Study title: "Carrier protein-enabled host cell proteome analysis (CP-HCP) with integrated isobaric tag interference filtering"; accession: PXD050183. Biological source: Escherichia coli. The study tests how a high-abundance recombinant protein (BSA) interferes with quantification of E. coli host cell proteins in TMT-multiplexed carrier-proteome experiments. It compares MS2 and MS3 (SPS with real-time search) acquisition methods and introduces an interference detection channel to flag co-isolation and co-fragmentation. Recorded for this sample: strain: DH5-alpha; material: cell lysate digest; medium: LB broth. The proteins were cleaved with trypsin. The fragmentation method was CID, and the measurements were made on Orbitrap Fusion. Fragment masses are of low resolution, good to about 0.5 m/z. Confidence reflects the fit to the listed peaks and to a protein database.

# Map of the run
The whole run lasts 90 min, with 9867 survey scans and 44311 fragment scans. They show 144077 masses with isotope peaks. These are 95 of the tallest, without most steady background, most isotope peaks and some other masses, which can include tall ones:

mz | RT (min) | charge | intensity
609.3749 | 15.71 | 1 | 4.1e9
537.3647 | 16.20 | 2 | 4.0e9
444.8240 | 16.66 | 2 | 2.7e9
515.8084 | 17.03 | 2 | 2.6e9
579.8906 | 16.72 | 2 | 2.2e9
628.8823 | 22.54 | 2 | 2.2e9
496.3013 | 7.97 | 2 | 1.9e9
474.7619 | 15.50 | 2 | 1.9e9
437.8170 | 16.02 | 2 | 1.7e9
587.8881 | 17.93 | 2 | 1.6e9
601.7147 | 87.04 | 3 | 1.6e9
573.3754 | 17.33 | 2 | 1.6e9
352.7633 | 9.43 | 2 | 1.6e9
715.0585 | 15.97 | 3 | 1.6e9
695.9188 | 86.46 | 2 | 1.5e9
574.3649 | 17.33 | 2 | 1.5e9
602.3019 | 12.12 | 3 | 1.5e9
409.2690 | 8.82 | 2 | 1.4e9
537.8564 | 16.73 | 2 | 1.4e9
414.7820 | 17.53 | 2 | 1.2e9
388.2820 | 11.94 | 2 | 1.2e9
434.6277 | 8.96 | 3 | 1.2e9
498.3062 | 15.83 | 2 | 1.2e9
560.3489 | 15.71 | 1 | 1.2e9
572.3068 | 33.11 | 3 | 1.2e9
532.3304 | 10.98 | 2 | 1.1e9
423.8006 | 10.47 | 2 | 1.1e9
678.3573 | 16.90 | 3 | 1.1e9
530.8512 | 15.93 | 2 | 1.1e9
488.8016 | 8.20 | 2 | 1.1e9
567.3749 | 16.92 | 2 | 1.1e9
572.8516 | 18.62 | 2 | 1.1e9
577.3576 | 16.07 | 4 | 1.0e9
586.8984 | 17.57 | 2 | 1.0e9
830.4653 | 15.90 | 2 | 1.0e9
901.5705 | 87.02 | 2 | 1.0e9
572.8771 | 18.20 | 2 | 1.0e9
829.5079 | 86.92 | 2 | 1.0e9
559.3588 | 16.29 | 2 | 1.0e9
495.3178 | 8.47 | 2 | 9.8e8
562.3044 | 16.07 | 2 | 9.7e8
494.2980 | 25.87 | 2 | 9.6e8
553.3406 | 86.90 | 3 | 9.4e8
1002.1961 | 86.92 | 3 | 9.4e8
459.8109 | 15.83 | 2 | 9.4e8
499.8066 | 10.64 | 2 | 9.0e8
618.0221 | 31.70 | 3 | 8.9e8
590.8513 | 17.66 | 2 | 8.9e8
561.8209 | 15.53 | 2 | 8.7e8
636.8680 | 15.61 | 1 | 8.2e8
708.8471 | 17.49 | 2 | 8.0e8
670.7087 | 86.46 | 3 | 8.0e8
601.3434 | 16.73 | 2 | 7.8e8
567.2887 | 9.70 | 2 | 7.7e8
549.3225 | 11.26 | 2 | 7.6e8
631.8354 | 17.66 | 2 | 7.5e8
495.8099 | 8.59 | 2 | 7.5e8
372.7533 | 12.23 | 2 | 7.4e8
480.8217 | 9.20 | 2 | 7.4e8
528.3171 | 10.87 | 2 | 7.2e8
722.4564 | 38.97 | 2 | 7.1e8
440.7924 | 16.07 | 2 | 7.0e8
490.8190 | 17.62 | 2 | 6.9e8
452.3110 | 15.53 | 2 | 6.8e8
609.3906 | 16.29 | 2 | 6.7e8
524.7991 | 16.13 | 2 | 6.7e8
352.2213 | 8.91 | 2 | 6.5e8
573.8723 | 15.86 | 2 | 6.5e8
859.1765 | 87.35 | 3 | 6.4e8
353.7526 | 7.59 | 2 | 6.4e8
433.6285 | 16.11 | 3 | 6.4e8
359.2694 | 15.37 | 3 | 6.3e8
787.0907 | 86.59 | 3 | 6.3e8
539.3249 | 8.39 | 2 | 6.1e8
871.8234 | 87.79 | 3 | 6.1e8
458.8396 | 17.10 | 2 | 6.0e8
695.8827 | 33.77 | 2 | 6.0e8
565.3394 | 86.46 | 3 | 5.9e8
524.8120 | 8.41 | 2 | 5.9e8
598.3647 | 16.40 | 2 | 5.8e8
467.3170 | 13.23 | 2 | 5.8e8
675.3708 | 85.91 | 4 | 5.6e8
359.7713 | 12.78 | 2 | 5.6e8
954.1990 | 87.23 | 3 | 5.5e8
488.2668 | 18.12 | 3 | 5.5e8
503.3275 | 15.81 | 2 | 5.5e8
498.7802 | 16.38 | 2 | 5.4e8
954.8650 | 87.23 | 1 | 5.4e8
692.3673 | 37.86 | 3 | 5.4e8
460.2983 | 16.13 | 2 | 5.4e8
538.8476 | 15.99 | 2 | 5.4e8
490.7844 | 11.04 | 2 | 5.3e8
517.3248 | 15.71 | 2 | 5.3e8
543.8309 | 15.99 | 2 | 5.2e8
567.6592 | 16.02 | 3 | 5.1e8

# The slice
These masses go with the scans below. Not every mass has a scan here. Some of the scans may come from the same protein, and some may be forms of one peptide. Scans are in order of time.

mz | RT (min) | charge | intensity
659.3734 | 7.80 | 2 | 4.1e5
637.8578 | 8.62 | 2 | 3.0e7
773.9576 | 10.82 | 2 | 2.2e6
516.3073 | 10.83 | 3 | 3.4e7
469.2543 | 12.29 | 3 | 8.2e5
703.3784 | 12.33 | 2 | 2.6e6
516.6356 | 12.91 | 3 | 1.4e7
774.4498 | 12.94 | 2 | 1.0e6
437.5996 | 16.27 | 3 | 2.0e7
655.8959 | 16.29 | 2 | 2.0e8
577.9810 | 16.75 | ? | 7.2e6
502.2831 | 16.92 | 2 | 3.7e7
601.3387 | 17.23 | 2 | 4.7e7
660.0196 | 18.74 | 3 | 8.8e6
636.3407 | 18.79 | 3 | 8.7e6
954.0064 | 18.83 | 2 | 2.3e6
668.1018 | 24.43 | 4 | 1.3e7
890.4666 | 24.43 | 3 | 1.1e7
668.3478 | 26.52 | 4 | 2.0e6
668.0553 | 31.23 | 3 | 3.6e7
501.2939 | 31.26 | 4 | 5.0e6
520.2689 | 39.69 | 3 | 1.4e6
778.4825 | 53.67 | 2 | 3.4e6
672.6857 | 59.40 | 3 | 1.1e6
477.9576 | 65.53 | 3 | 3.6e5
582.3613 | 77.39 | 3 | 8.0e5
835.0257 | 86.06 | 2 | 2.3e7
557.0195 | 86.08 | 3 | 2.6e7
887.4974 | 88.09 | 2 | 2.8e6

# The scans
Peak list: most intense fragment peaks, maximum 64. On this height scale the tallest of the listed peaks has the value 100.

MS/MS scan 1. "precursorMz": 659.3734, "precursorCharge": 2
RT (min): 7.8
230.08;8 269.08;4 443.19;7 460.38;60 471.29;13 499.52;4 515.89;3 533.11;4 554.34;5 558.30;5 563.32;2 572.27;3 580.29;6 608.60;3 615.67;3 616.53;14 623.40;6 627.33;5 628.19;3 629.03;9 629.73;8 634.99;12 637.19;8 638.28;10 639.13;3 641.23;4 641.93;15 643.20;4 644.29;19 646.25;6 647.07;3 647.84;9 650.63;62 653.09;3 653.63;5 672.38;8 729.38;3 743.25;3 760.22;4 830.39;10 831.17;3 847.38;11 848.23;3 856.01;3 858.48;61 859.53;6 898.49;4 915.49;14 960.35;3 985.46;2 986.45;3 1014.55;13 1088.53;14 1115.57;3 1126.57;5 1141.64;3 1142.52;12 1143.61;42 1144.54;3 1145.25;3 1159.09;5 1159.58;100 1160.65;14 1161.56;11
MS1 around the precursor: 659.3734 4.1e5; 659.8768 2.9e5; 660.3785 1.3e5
What each peak is: 443.19 is y4-NH3 | 460.38 is y4 | 471.29 is b2 | 558.30 is b3 | 646.25 is y6 | 647.07 is y6 13C | 650.63 is precursor-H2O++ | 672.38 is b4 | 729.38 is b5 | 743.25 is y7-NH3 | 830.39 is y8-NH3 | 847.38 is y8 | 848.23 is y8 13C | 858.48 is b6 | 859.53 is b6 13C | 898.49 is b7-NH3 | 915.49 is b7 | 1014.55 is b8 | 1115.57 is a9 | 1126.57 is b9-NH3 | 1143.61 is b9 | 1144.54 is b9 13C
Candidate peptides:
#1 K[+229.1629]ISNGEGVER (confidence 98%)
Protein: Large ribosomal subunit protein bL19 (rplS, P0A7K8)

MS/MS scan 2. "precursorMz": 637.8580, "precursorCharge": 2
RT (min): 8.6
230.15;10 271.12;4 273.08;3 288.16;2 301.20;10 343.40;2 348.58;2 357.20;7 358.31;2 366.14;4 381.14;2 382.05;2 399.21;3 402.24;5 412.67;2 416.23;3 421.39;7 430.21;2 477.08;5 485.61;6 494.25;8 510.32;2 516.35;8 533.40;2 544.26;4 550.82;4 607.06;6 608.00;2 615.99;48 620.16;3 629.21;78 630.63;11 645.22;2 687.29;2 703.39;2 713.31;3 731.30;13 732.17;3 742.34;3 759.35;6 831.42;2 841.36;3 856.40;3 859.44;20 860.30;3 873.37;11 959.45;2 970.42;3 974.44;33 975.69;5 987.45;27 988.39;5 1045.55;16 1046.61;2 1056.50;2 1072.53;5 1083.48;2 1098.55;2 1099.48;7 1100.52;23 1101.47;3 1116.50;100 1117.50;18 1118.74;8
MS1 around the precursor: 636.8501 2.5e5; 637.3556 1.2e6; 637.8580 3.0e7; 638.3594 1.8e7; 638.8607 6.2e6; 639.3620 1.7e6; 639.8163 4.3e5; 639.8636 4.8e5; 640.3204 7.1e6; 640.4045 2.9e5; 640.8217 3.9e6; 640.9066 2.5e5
What each peak is: 271.12 is y2-NH3 | 288.16 is y2 | 301.20 is b1 | 399.21 is y3-NH3 | 402.24 is b2 | 416.23 is y3 | 516.35 is b3 | 544.26 is y4 | 629.21 is precursor-H2O++ | 645.22 is y5 | 703.39 is a5 | 713.31 is b5-H2O | 731.30 is b5 | 732.17 is b5 13C | 742.34 is y6-NH3 | 759.35 is y6 | 831.42 is a6 | 841.36 is b6-H2O | 856.40 is y7-NH3 | 859.44 is b6 | 860.30 is b6 13C | 873.37 is y7 | 970.42 is b7-NH3 | 974.44 is y8 | 987.45 is b7 | 988.39 is b7 13C | 1072.53 is a8 | 1083.48 is b8-NH3 | 1100.52 is b8 | 1101.47 is b8 13C
Candidate peptides:
#1 [+229.1629]-ATNNTQQLR (confidence 99%)
Protein: 2-dehydro-3-deoxy-D-gluconate 5-dehydrogenase (kduD, P37769)

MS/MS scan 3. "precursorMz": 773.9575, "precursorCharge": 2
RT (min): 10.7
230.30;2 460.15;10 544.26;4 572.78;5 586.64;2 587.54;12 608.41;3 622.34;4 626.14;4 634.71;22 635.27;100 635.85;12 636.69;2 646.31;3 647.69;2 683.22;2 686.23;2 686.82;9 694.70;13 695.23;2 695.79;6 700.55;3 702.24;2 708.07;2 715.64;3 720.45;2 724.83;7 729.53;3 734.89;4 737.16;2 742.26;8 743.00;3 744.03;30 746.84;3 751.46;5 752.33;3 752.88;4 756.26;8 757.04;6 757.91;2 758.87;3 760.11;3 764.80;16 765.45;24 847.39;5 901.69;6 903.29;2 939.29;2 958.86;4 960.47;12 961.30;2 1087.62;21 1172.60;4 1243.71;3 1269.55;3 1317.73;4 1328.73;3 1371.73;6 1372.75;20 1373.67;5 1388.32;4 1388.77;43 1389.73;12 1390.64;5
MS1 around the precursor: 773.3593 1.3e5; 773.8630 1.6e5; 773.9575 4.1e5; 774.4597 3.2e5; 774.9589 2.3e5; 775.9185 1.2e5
Against scan 1, the neutral mass is about 229.17 Da heavier. Recurring here: scan 1's y4, y6 and y8. Shifted by that mass: scan 1's b2 to 700.55, b4 to 901.69, b6 to 1087.62, b8 to 1243.71, b9 to 1372.75.
What each peak is: 460.15 is y4 | 587.54 is b1 | 646.31 is y6 | 686.82 is b9++ | 700.55 is b2 | 742.26 is y7-H2O | 764.80 is precursor-H2O++ | 847.39 is y8 | 901.69 is b4 | 960.47 is y9 | 961.30 is y9 13C | 1087.62 is b6 | 1243.71 is b8 | 1372.75 is b9 | 1373.67 is b9 13C
Candidate peptides:
#1 [+229.1629]-K[+229.1629]ISNGEGVER (confidence 99%)
Protein: Large ribosomal subunit protein bL19 (rplS, P0A7K8)

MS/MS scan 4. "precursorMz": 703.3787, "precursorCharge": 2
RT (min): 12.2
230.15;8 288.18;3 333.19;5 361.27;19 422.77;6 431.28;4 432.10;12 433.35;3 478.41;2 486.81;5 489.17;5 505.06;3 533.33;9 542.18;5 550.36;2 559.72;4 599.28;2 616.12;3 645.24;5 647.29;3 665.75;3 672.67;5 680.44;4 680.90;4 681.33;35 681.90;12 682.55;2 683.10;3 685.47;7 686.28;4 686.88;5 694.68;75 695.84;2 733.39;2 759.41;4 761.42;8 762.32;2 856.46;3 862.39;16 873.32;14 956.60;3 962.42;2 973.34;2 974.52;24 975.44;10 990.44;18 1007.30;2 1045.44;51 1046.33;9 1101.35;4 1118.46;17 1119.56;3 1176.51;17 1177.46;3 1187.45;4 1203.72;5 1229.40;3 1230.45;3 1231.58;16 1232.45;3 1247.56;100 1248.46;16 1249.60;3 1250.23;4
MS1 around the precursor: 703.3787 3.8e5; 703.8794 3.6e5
Relative to scan 2, this peptide measures about 131.04 Da heavier. The peaks in common include that scan's y2, y5, y6, y7 and y8. Shifted by that mass: that scan's b1 to 432.10 (b2 here), b2 to 533.33 (b3 here), b3 to 647.29 (b4 here), b5 to 862.39 (b6 here), b6 to 990.44 (b7 here).
What each peak is: 288.18 is y2 | 333.19 is a1 | 361.27 is b1 | 432.10 is b2 | 533.33 is b3 | 645.24 is y5 | 647.29 is b4 | 694.68 is precursor-H2O++ | 733.39 is a5 | 759.41 is y6 | 761.42 is b5 | 762.32 is b5 13C | 856.46 is y7-NH3 | 862.39 is b6 | 873.32 is y7 | 956.60 is y8-H2O | 962.42 is a7 | 973.34 is b7-NH3 | 974.52 is y8 | 975.44 is y8 13C | 990.44 is b7 | 1045.44 is y9 | 1046.33 is y9 13C | 1101.35 is b8-NH3 | 1118.46 is b8 | 1119.56 is b8 13C | 1231.58 is b9 | 1232.45 is b9 13C
Candidate peptides:
#1 [+229.1629]-MATNNTQQLR (confidence 99%)
Protein: 2-dehydro-3-deoxy-D-gluconate 5-dehydrogenase (kduD, P37769)

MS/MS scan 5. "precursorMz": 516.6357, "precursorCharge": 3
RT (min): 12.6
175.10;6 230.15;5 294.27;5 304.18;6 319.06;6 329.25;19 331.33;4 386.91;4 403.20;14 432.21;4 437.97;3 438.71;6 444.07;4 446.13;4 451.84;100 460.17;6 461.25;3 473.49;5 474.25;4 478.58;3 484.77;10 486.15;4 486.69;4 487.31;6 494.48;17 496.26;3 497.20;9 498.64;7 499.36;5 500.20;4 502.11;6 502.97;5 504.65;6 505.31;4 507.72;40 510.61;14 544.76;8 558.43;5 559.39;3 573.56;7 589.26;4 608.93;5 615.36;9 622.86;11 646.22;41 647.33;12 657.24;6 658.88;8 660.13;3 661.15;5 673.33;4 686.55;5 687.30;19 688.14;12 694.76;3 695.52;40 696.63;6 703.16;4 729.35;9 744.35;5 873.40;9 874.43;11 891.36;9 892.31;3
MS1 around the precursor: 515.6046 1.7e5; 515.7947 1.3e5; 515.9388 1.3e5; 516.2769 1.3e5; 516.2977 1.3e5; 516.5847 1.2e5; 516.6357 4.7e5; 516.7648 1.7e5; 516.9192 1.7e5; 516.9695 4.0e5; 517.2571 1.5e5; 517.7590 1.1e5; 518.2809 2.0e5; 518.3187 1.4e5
Against scan 3, the neutral mass is about 0.98 Da heavier. Recurring here: scan 3's b9++, y4 and y6.
What each peak is: 175.10 is y1 | 304.18 is y2 | 403.20 is y3 | 451.84 is b4++ | 460.17 is y4 | 510.61 is precursor-H2O+++ | 544.76 is b6++ | 589.26 is y5 | 622.86 is b8++ | 646.22 is y6 | 647.33 is y6 13C | 687.30 is b9++
Candidate peptides:
#1 [+229.1629]-K[+229.1629]ISN[+0.9840]GEGVER (confidence 99%)
Protein: Large ribosomal subunit protein bL19 (rplS, P0A7K8)

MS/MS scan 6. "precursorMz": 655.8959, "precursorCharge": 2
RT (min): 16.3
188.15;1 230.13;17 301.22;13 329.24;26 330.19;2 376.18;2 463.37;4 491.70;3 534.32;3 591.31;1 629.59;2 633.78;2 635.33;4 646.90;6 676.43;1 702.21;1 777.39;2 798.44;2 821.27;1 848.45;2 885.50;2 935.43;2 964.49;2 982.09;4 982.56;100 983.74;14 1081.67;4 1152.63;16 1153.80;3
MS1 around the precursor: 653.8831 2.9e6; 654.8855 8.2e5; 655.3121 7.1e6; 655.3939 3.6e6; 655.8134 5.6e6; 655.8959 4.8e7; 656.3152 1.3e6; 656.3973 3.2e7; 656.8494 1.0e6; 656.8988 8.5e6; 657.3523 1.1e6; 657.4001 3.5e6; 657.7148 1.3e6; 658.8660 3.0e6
What each peak is: 301.22 is a1 | 329.24 is b1 | 376.18 is y1 | 463.37 is y2 | 491.70 is y7++ | 534.32 is y3 | 635.33 is y4 | 646.90 is precursor-H2O++ | 676.43 is b4 | 777.39 is b5 | 798.44 is y5 | 848.45 is b6 | 935.43 is b7 | 964.49 is y7-H2O | 982.56 is y7 | 983.74 is y7 13C
Candidate peptides:
#1 [+229.1629]-VPSYTASK[+229.1629] (confidence 99%)
Protein: 2-dehydro-3-deoxy-D-gluconate 5-dehydrogenase (kduD, P37769)

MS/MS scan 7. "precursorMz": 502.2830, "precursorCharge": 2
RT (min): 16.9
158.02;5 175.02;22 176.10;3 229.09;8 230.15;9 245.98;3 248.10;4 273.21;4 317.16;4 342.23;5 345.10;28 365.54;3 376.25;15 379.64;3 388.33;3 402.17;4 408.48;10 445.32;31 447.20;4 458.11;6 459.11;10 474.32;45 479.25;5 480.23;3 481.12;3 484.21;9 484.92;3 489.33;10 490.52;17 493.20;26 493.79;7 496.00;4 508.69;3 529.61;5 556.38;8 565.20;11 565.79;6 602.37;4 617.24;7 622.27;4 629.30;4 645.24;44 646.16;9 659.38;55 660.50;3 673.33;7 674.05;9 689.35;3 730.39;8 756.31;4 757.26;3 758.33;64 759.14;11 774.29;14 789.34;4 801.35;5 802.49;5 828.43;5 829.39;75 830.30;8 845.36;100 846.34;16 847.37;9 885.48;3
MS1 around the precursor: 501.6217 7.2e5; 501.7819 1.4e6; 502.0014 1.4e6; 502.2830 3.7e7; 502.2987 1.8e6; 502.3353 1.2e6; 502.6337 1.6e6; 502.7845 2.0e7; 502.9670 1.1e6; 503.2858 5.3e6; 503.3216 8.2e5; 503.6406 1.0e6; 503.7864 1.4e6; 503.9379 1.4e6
What each peak is: 158.02 is y1-NH3 | 175.02 is y1 | 229.09 is y2-NH3 | 245.98 is y2 | 273.21 is y4++ | 317.16 is a1 | 342.23 is y3-NH3 | 345.10 is b1 | 402.17 is b2 | 459.11 is b3 | 493.20 is precursor-H2O++ | 602.37 is y5 | 617.24 is a4 | 645.24 is b4 | 646.16 is b4 13C | 659.38 is y6 | 660.50 is y6 13C | 758.33 is b5 | 759.14 is b5 13C | 801.35 is a6 | 829.39 is b6 | 830.30 is b6 13C
Candidate peptides:
#1 [+229.1629]-DGGWLAR (confidence 99%)
Protein: 2-dehydro-3-deoxy-D-gluconate 5-dehydrogenase (kduD, P37769)

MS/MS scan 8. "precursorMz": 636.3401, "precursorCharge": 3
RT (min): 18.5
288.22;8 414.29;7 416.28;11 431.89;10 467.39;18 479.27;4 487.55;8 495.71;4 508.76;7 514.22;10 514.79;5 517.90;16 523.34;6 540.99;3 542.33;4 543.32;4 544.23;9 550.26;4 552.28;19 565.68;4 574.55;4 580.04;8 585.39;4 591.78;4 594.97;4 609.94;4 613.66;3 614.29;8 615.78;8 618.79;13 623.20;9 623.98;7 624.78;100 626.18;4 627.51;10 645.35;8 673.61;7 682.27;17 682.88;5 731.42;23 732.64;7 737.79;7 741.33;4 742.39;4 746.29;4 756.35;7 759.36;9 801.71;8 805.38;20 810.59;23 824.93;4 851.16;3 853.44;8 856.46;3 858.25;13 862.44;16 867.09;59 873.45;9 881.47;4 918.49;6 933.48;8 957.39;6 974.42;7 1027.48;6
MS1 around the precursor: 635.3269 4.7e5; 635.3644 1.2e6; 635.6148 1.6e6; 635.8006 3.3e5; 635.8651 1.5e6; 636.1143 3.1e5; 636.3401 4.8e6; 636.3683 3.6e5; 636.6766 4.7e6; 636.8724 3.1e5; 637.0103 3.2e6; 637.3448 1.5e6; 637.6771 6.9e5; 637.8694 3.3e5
Against scan 4, this peptide measures about 501.26 Da heavier. Shared peaks include scan 4's y2, y5, y6, y7 and y8. Shifted by that mass: scan 4's b1 to 862.44 (b6 here), b2 to 933.48 (b7 here).
What each peak is: 288.22 is y2 | 414.29 is b2 | 416.28 is y3 | 431.89 is b6++ | 467.39 is b7++ | 487.55 is y8++ | 514.22 is y9-H2O++ | 517.90 is b8++ | 523.34 is y9++ | 544.23 is y4 | 645.35 is y5 | 682.27 is b11++ | 731.42 is b5 | 742.39 is y6-NH3 | 759.36 is y6 | 810.59 is b13++ | 862.44 is b6 | 867.09 is b14++ | 873.45 is y7 | 933.48 is b7 | 974.42 is y8 | 1027.48 is y9-H2O
Candidate peptides:
#1 [+229.1629]-IAPGYMATNNTQQLR (confidence 99%)
Protein: 2-dehydro-3-deoxy-D-gluconate 5-dehydrogenase (kduD, P37769)

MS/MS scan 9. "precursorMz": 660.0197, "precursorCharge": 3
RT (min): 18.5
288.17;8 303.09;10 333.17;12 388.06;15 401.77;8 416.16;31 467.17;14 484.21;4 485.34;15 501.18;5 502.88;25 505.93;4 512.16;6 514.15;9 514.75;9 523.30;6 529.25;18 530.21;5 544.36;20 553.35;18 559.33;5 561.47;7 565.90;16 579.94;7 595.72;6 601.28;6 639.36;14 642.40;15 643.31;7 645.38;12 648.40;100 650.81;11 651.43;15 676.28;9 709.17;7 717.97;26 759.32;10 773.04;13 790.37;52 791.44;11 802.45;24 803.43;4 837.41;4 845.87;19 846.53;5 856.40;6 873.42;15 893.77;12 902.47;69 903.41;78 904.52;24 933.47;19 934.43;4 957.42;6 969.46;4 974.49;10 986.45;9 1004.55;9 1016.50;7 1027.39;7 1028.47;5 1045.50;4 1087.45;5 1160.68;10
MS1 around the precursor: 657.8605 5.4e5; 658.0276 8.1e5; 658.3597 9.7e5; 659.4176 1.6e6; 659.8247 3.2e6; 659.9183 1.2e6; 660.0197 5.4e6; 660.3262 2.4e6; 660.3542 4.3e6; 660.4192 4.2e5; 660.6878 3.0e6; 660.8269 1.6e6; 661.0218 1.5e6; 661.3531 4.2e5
Against scan 8, this peptide measures about 71.04 Da heavier. Shared peaks include that scan's y2, y3, y4, y5, y6, y7, y8 and y9++. Moved by the same mass, divided by the ion's charge: that scan's b2 to 485.34 (b3 here), b5 to 802.45 (b6 here), b6 to 933.47 (b7 here), b7 to 1004.55 (b8 here), b7++ to 502.88 (b8++ here).
What each peak is: 288.17 is y2 | 416.16 is y3 | 485.34 is b3 | 502.88 is b8++ | 523.30 is y9++ | 544.36 is y4 | 553.35 is b9++ | 579.94 is y10-H2O++ | 601.28 is b10-H2O++ | 639.36 is b5 | 645.38 is y5 | 717.97 is b12++ | 759.32 is y6 | 773.04 is b13-H2O++ | 802.45 is b6 | 803.43 is b6 13C | 845.87 is b14++ | 856.40 is y7-NH3 | 873.42 is y7 | 902.47 is b15++ | 933.47 is b7 | 934.43 is b7 13C | 957.42 is y8-NH3 | 974.49 is y8 | 1004.55 is b8 | 1045.50 is y9
Candidate peptides:
#1 [+229.1629]-AIAPGYMATNNTQQLR (confidence 99%)
Protein: 2-dehydro-3-deoxy-D-gluconate 5-dehydrogenase (kduD, P37769)

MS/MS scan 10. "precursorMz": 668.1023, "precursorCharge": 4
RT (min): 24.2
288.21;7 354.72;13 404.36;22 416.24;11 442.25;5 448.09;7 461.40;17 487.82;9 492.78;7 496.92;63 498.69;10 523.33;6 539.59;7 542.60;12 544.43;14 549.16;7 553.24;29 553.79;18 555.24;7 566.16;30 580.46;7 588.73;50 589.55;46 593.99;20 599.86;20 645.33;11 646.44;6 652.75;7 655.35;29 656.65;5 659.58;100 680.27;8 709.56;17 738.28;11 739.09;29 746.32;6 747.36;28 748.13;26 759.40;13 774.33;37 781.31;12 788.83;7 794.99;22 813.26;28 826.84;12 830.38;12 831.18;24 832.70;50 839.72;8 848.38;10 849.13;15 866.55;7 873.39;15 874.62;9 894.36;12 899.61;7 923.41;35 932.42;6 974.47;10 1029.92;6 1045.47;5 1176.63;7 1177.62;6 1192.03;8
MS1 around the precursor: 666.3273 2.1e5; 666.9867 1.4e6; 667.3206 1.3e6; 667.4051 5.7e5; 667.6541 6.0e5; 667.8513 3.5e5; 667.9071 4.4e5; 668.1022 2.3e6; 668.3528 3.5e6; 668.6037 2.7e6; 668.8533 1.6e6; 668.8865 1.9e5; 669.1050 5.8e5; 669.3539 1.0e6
Relative to scan 9, the neutral mass is about 691.34 Da heavier. The peaks in common include scan 9's y2, y3, y5, y6, y7, y8, y9 and y9++. Moved by the same mass, divided by the ion's charge: scan 9's b8++ to 848.38 (b14++ here).
What each peak is: 288.21 is y2 | 354.72 is b4++ | 404.36 is b5++ | 416.24 is y3 | 461.40 is b6++ | 487.82 is y8++ or b7-H2O++ | 496.92 is b7++ | 523.33 is y9++ | 553.24 is b8++ | 566.16 is a3 | 588.73 is b9++ or y10++ | 645.33 is y5 | 646.44 is y5 13C | 738.28 is y13-H2O++ or b12-H2O++ | 747.36 is y13++ or b12++ | 759.40 is y6 | 813.26 is b13++ | 830.38 is y15-H2O++ | 848.38 is b14++ | 873.39 is y7 | 974.47 is y8 | 1045.47 is y9
Candidate peptides:
#1 [+229.1629]-HNINVNAIAPGYMATNNTQQLR (confidence 99%)
Protein: 2-dehydro-3-deoxy-D-gluconate 5-dehydrogenase (kduD, P37769)

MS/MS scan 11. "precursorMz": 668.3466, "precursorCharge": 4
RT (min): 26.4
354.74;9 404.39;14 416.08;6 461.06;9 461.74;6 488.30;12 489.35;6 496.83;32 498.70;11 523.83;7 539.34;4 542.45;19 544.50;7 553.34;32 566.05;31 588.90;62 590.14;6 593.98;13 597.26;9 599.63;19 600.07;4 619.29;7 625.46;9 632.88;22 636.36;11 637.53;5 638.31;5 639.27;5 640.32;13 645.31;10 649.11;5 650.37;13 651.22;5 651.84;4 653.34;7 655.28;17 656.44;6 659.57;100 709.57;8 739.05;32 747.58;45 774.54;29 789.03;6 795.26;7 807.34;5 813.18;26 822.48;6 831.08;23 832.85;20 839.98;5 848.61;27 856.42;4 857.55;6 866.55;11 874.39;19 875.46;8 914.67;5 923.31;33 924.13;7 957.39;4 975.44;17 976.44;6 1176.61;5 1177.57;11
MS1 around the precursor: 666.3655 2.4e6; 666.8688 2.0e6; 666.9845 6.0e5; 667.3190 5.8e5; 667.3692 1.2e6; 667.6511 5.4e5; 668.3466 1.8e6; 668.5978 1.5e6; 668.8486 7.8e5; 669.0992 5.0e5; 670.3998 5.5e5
Relative to scan 10, the neutral mass is about 0.98 Da heavier. Recurring here: scan 10's b5++, b7++, b8++, b13++, b14++, y3, y5 and y9++.
What each peak is: 354.74 is b4++ | 404.39 is b5++ | 416.08 is y3 | 496.83 is b7++ | 523.83 is y9++ | 553.34 is b8++ | 588.90 is b9++ | 645.31 is y5 | 747.58 is b12++ | 774.54 is y14-H2O++ | 807.34 is b5 | 813.18 is b13++ | 831.08 is y15-H2O++ | 848.61 is b14++ | 856.42 is y7-H2O | 866.55 is y16-H2O++ | 874.39 is y7 | 957.39 is y8-H2O | 975.44 is y8 | 976.44 is y8 13C | 1176.61 is b9 | 1177.57 is y10
Candidate peptides:
#1 [+229.1629]-HNINVNAIAPGYMATNN[+0.9840]TQQLR (confidence 60%)
#2 [+229.1629]-HNINVNAIAPGYMATN[+0.9840]NTQQLR (confidence 30%)
Same sequence; the site is what is uncertain.
Protein: 2-dehydro-3-deoxy-D-gluconate 5-dehydrogenase (kduD, P37769)

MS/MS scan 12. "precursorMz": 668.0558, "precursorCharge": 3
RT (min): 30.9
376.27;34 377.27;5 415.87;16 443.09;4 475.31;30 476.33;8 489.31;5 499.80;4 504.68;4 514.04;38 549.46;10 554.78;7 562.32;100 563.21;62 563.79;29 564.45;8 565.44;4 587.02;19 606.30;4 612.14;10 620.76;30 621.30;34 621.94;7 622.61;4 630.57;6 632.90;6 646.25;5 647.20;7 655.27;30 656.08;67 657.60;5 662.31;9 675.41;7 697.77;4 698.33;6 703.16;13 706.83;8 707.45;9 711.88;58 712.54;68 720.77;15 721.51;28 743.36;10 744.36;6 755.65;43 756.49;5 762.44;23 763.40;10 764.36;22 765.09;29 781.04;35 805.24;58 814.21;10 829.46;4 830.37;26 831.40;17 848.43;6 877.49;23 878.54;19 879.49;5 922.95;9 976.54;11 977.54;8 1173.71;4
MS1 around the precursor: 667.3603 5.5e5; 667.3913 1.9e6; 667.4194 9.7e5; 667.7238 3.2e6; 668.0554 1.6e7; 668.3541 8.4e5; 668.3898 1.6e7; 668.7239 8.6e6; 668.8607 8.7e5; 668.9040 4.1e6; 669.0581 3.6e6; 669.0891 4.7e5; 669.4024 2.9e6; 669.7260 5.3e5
What each peak is: 376.27 is y1 | 415.87 is b5++ | 475.31 is y2 | 476.33 is y2 13C | 514.04 is b7++ | 562.32 is y3 | 563.79 is b8++ | 587.02 is y9++ | 606.30 is b3 | 621.30 is b9++ | 630.57 is y10++ | 655.27 is b10-H2O++ | 662.31 is precursor-H2O+++ | 675.41 is y4 | 711.88 is b11-H2O++ | 720.77 is b11++ | 743.36 is b4 | 762.44 is y5 | 763.40 is y5 13C | 764.36 is b12++ | 814.21 is b13++ | 830.37 is b5 | 831.40 is b5 13C | 877.49 is y6 | 976.54 is y7 | 977.54 is y7 13C
Candidate peptides:
#1 [+229.1629]-FQTHSPVVDSISVK[+229.1629] (confidence 99%)
Protein: Large ribosomal subunit protein bL19 (rplS, P0A7K8)

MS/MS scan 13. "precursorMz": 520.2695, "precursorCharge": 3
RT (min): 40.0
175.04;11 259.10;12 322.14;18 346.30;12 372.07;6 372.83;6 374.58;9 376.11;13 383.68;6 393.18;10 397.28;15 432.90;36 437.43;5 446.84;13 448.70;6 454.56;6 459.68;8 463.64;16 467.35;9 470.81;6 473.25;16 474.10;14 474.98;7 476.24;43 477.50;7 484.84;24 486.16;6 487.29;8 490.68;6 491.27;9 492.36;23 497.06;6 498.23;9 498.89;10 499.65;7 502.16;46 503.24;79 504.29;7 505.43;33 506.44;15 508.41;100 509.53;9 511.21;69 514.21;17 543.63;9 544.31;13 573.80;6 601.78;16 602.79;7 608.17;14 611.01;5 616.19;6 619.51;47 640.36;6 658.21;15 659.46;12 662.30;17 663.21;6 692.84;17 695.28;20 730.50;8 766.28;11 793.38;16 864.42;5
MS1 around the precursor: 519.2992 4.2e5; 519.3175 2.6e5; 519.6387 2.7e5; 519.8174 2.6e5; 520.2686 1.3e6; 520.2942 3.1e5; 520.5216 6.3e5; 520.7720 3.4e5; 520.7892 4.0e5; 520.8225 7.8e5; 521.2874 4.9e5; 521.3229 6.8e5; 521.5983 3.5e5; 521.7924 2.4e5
What each peak is: 175.04 is y1 | 322.14 is y2 | 376.11 is y3-NH3 | 383.68 is y7++ | 393.18 is y3 | 432.90 is b6++ | 467.35 is b7-H2O++ | 476.24 is b7++ | 487.29 is a3 | 503.24 is y4-H2O | 608.17 is y5 | 619.51 is b10++ | 662.30 is b4 | 663.21 is b4 13C | 692.84 is b11++ | 695.28 is y6 | 766.28 is y7 | 793.38 is b5 | 864.42 is b6
Candidate peptides:
#1 [+229.1629]-AVDFMASSQAFR (confidence 90%)
Protein: Uncharacterized protein YibT (yibT, P0C265)

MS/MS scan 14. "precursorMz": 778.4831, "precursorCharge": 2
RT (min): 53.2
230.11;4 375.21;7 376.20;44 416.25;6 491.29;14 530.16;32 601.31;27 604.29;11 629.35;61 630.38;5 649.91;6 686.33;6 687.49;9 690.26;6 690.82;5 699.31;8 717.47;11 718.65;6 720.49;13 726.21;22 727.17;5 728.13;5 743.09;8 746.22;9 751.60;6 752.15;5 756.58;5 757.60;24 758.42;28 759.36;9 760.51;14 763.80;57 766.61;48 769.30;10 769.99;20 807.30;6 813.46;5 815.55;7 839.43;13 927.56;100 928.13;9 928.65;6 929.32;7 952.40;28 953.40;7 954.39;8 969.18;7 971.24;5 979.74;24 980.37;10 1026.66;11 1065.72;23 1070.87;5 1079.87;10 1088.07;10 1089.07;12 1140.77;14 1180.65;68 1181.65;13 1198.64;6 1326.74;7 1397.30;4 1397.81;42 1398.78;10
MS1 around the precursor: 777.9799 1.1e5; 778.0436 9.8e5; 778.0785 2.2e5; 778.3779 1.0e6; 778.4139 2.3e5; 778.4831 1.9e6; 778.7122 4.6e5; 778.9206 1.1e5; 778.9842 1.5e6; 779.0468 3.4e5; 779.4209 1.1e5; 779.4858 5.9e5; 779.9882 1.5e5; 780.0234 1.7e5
What each peak is: 376.20 is y1 | 416.25 is b2 | 491.29 is y2 | 530.16 is b3 | 601.31 is a4 | 604.29 is y3 | 629.35 is b4 | 630.38 is b4 13C | 699.31 is y4-H2O | 717.47 is y4 | 718.65 is y4 13C | 726.21 is b5 | 727.17 is b5 13C | 769.30 is precursor-H2O++ | 813.46 is y5-NH3 | 839.43 is b6 | 927.56 is y6 | 952.40 is b7 | 953.40 is b7 13C | 1026.66 is y7 | 1065.72 is b8 | 1140.77 is y8 | 1180.65 is b9 | 1181.65 is b9 13C
Candidate peptides:
#1 [+229.1629]-GENVPLLIDK[+229.1629] (confidence 99%)
Protein: Uncharacterized protein YibT (yibT, P0C265)

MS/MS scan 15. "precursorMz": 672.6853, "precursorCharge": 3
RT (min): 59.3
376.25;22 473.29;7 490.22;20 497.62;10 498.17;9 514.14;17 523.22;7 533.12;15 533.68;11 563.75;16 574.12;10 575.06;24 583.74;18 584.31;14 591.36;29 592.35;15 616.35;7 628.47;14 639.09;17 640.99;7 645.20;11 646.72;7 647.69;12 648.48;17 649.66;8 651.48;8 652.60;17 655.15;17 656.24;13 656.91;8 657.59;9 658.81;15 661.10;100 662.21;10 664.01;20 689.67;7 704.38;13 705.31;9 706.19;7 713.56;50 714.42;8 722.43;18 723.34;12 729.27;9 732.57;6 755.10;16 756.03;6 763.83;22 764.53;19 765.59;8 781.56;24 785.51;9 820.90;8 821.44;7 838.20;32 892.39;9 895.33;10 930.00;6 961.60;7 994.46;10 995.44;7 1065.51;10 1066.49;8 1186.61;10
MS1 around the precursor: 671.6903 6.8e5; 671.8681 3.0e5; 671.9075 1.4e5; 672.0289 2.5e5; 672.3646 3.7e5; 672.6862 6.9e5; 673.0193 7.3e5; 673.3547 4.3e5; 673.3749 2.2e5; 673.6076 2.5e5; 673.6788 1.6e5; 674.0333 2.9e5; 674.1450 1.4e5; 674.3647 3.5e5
What each peak is: 376.25 is y1 | 473.29 is y2-NH3 | 490.22 is y2 | 497.62 is b7++ | 533.12 is b8++ | 583.74 is b9++ | 591.36 is y3 | 592.35 is y3 13C | 647.69 is b10++ | 704.38 is y4-H2O or b11-H2O++ | 713.56 is b11++ | 722.43 is y4 | 763.83 is b12++ | 820.90 is b13++ | 895.33 is b6 | 994.46 is b7 | 995.44 is b7 13C | 1065.51 is b8 | 1066.49 is b8 13C
Candidate peptides:
#1 [+229.1629]-GMNFTDVATQMTNK[+229.1629] (confidence 99%)
Protein: Protein AsmA (asmA, P28249)

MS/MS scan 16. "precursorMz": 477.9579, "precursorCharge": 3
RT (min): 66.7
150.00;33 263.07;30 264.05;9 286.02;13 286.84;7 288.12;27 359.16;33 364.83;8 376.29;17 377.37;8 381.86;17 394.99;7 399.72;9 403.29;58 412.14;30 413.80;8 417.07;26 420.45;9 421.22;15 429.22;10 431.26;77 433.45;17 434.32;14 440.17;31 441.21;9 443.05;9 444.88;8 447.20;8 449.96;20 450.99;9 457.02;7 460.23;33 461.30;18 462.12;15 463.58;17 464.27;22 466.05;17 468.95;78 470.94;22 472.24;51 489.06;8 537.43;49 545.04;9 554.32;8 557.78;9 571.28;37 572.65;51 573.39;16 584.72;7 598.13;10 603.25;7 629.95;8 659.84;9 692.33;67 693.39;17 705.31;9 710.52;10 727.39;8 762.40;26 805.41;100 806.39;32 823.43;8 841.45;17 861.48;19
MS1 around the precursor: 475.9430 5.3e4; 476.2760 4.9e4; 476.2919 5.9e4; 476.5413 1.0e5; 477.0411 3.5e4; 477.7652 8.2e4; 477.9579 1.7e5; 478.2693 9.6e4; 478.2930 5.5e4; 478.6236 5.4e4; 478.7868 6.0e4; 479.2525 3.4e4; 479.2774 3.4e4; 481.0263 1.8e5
What each peak is: 286.02 is y5++ | 288.12 is y2 | 359.16 is y3 | 381.86 is b5++ | 412.14 is b2-NH3 | 429.22 is b2 | 431.26 is b6++ | 472.24 is y4 | 537.43 is b8++ | 554.32 is y5-NH3 | 571.28 is y5 | 572.65 is b9++ | 705.31 is b4 | 727.39 is y7 | 762.40 is b5 | 861.48 is b6
Candidate peptides:
#1 [+229.1629]-QAFEGVVIAIR (confidence 99%)
Protein: Large ribosomal subunit protein bL19 (rplS, P0A7K8)

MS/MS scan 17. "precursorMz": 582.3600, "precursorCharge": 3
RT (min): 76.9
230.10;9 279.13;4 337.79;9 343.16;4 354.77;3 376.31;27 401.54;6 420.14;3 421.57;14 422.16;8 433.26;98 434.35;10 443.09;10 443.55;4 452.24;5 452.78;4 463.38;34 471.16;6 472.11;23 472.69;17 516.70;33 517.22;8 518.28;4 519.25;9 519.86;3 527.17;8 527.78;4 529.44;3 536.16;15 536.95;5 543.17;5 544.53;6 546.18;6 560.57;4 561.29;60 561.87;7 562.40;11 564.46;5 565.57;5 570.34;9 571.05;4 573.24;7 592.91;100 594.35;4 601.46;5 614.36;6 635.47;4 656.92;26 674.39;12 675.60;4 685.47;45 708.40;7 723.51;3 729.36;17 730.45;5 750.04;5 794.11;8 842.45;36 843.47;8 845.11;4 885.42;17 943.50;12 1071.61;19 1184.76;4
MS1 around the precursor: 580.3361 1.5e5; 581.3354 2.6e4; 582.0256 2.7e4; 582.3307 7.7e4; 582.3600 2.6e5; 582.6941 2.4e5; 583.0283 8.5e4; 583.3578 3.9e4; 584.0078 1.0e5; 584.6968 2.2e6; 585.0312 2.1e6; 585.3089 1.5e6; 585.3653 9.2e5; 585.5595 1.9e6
What each peak is: 337.79 is y4++ | 376.31 is y1 | 421.57 is b6++ | 433.26 is y2 | 434.35 is y2 13C | 452.24 is y6++ | 463.38 is b7-H2O++ | 472.11 is b7++ | 527.17 is b8-H2O++ | 536.16 is b8++ | 561.29 is y3 | 573.24 is y8++ | 592.91 is b9++ | 656.92 is b10++ | 674.39 is y4 | 685.47 is b11++ | 729.36 is b5 | 730.45 is b5 13C | 842.45 is b6 | 843.47 is b6 13C | 943.50 is b7 | 1071.61 is b8 | 1184.76 is b9
Candidate peptides:
#1 [+229.1629]-SGLLEITQLQGK[+229.1629] (confidence 99%)
Protein: Protein AsmA (asmA, P28249)

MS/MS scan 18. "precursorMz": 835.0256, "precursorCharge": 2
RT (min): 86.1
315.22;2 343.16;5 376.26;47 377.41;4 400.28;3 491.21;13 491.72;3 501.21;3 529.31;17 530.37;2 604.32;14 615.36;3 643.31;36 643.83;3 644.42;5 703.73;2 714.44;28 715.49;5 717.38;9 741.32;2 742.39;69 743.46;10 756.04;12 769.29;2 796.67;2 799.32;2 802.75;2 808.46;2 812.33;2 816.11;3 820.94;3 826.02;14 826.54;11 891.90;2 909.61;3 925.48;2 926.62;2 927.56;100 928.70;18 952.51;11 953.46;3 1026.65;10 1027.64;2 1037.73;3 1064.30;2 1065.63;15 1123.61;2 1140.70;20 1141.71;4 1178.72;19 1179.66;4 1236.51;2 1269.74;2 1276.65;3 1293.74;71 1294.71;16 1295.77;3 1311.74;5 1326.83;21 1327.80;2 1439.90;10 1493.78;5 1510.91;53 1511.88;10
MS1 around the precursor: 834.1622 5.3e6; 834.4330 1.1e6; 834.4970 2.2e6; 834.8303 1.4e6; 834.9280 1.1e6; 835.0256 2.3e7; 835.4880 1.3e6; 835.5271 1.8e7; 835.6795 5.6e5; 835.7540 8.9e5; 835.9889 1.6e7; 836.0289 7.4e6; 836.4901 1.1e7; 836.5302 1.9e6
Against scan 14, the neutral mass is about 113.09 Da heavier. The peaks in common include that scan's y1, y2, y3, y4, y6, y7 and y8. Moved by the same mass: that scan's b2 to 529.31 (b3 here), b3 to 643.31 (b4 here), b4 to 742.39 (b5 here), b6 to 952.51 (b7 here), b7 to 1065.63 (b8 here).
What each peak is: 315.22 is a1 | 343.16 is b1 | 376.26 is y1 | 377.41 is y1 13C | 400.28 is b2 | 491.21 is y2 | 501.21 is a3 | 529.31 is b3 | 530.37 is b3 13C | 604.32 is y3 | 615.36 is a4 | 643.31 is b4 | 714.44 is a5 | 717.38 is y4 | 742.39 is b5 | 743.46 is b5 13C | 826.02 is precursor-H2O++ | 909.61 is y6-H2O | 927.56 is y6 | 928.70 is y6 13C | 952.51 is b7 | 953.46 is b7 13C | 1026.65 is y7 | 1027.64 is y7 13C | 1037.73 is a8 | 1065.63 is b8 | 1123.61 is y8-NH3 | 1140.70 is y8 | 1141.71 is y8 13C | 1178.72 is b9 | 1179.66 is b9 13C | 1269.74 is y9 | 1276.65 is b10-NH3 | 1293.74 is b10 | 1294.71 is b10 13C | 1326.83 is y10 | 1327.80 is y10 13C
Candidate peptides:
#1 [+229.1629]-LGENVPLLIDK[+229.1629] (confidence 99%)
Protein: Uncharacterized protein YibT (yibT, P0C265)

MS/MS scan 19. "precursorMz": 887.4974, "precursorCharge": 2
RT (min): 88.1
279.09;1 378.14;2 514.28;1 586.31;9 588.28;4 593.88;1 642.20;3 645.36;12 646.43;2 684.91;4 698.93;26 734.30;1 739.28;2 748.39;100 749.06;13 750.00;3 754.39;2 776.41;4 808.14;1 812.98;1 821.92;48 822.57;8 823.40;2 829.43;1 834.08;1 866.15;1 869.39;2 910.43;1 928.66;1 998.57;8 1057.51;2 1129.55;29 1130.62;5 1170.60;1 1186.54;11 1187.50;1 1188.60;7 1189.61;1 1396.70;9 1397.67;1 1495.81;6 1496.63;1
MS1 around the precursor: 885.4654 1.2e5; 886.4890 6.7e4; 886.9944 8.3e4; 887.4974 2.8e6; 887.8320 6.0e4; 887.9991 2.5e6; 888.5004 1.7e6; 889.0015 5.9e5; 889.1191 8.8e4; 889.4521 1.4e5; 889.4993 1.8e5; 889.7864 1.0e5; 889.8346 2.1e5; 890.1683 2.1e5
What each peak is: 279.09 is y2 | 586.31 is b3 | 588.28 is y5 | 645.36 is y6 | 646.43 is y6 13C | 776.41 is y7 | 998.57 is b7 | 1129.55 is b8 | 1130.62 is b8 13C | 1170.60 is y11-H2O | 1186.54 is b9 | 1187.50 is b9 13C | 1188.60 is y11 | 1189.61 is y11 13C | 1396.70 is b11 | 1397.67 is b11 13C | 1495.81 is b12 | 1496.63 is b12 13C
Candidate peptides:
#1 [+229.1629]-WGLPSDLMGPIVFL (confidence 90%)
Protein: 2-dehydro-3-deoxy-D-gluconate 5-dehydrogenase (kduD, P37769)

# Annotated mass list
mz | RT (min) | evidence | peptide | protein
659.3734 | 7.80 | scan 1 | K[+229.1629]ISNGEGVER | rplS
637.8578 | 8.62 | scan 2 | [+229.1629]-ATNNTQQLR | kduD
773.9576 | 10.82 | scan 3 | [+229.1629]-K[+229.1629]ISNGEGVER | rplS
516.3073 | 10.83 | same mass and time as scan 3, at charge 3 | [+229.1629]-K[+229.1629]ISNGEGVER | rplS
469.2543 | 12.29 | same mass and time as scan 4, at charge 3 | [+229.1629]-MATNNTQQLR | kduD
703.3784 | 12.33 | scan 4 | [+229.1629]-MATNNTQQLR | kduD
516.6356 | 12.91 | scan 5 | [+229.1629]-K[+229.1629]ISN[+0.9840]GEGVER | rplS
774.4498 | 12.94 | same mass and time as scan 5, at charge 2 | [+229.1629]-K[+229.1629]ISN[+0.9840]GEGVER | rplS
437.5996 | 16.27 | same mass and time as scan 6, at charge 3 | [+229.1629]-VPSYTASK[+229.1629] | kduD
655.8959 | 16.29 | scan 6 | [+229.1629]-VPSYTASK[+229.1629] | kduD
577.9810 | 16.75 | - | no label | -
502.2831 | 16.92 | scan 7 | [+229.1629]-DGGWLAR | kduD
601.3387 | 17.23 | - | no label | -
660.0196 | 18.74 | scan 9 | [+229.1629]-AIAPGYMATNNTQQLR | kduD
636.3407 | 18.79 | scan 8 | [+229.1629]-IAPGYMATNNTQQLR | kduD
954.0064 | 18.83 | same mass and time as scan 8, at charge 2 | [+229.1629]-IAPGYMATNNTQQLR | kduD
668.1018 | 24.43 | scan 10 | [+229.1629]-HNINVNAIAPGYMATNNTQQLR | kduD
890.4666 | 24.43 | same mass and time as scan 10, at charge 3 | [+229.1629]-HNINVNAIAPGYMATNNTQQLR | kduD
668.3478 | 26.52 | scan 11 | [+229.1629]-HNINVNAIAPGYMATNN[+0.9840]TQQLR (site uncertain) | kduD
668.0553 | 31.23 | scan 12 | [+229.1629]-FQTHSPVVDSISVK[+229.1629] | rplS
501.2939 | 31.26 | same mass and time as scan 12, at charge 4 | [+229.1629]-FQTHSPVVDSISVK[+229.1629] | rplS
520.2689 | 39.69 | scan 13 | [+229.1629]-AVDFMASSQAFR | yibT
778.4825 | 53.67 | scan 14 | [+229.1629]-GENVPLLIDK[+229.1629] | yibT
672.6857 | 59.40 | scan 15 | [+229.1629]-GMNFTDVATQMTNK[+229.1629] | asmA
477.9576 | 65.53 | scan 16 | [+229.1629]-QAFEGVVIAIR | rplS
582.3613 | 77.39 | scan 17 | [+229.1629]-SGLLEITQLQGK[+229.1629] | asmA
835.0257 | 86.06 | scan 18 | [+229.1629]-LGENVPLLIDK[+229.1629] | yibT
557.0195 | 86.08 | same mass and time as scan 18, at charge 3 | [+229.1629]-LGENVPLLIDK[+229.1629] | yibT
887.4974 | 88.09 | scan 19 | [+229.1629]-WGLPSDLMGPIVFL | kduD

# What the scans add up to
- Scans 1, 3, 5, 12 and 16: 3 peptides of Large ribosomal subunit protein bL19 (rplS, P0A7K8). These scans cover residues 41-51, 63-72 and 74-87 of its 115 residues.
- Scans 2, 4, 6, 7, 8, 9, 10, 11 and 19: 8 peptides of 2-dehydro-3-deoxy-D-gluconate 5-dehydrogenase (kduD, P37769). These scans cover residues 155-162, 179-200, 218-231 and 247-253 of its 253 residues.
- Scans 13, 14 and 18: 3 peptides of Uncharacterized protein YibT (yibT, P0C265). These scans cover residues 4-26 of its 69 residues.
- Scans 15 and 17: 2 peptides of Protein AsmA (asmA, P28249). These scans cover residues 354-379 of its 617 residues.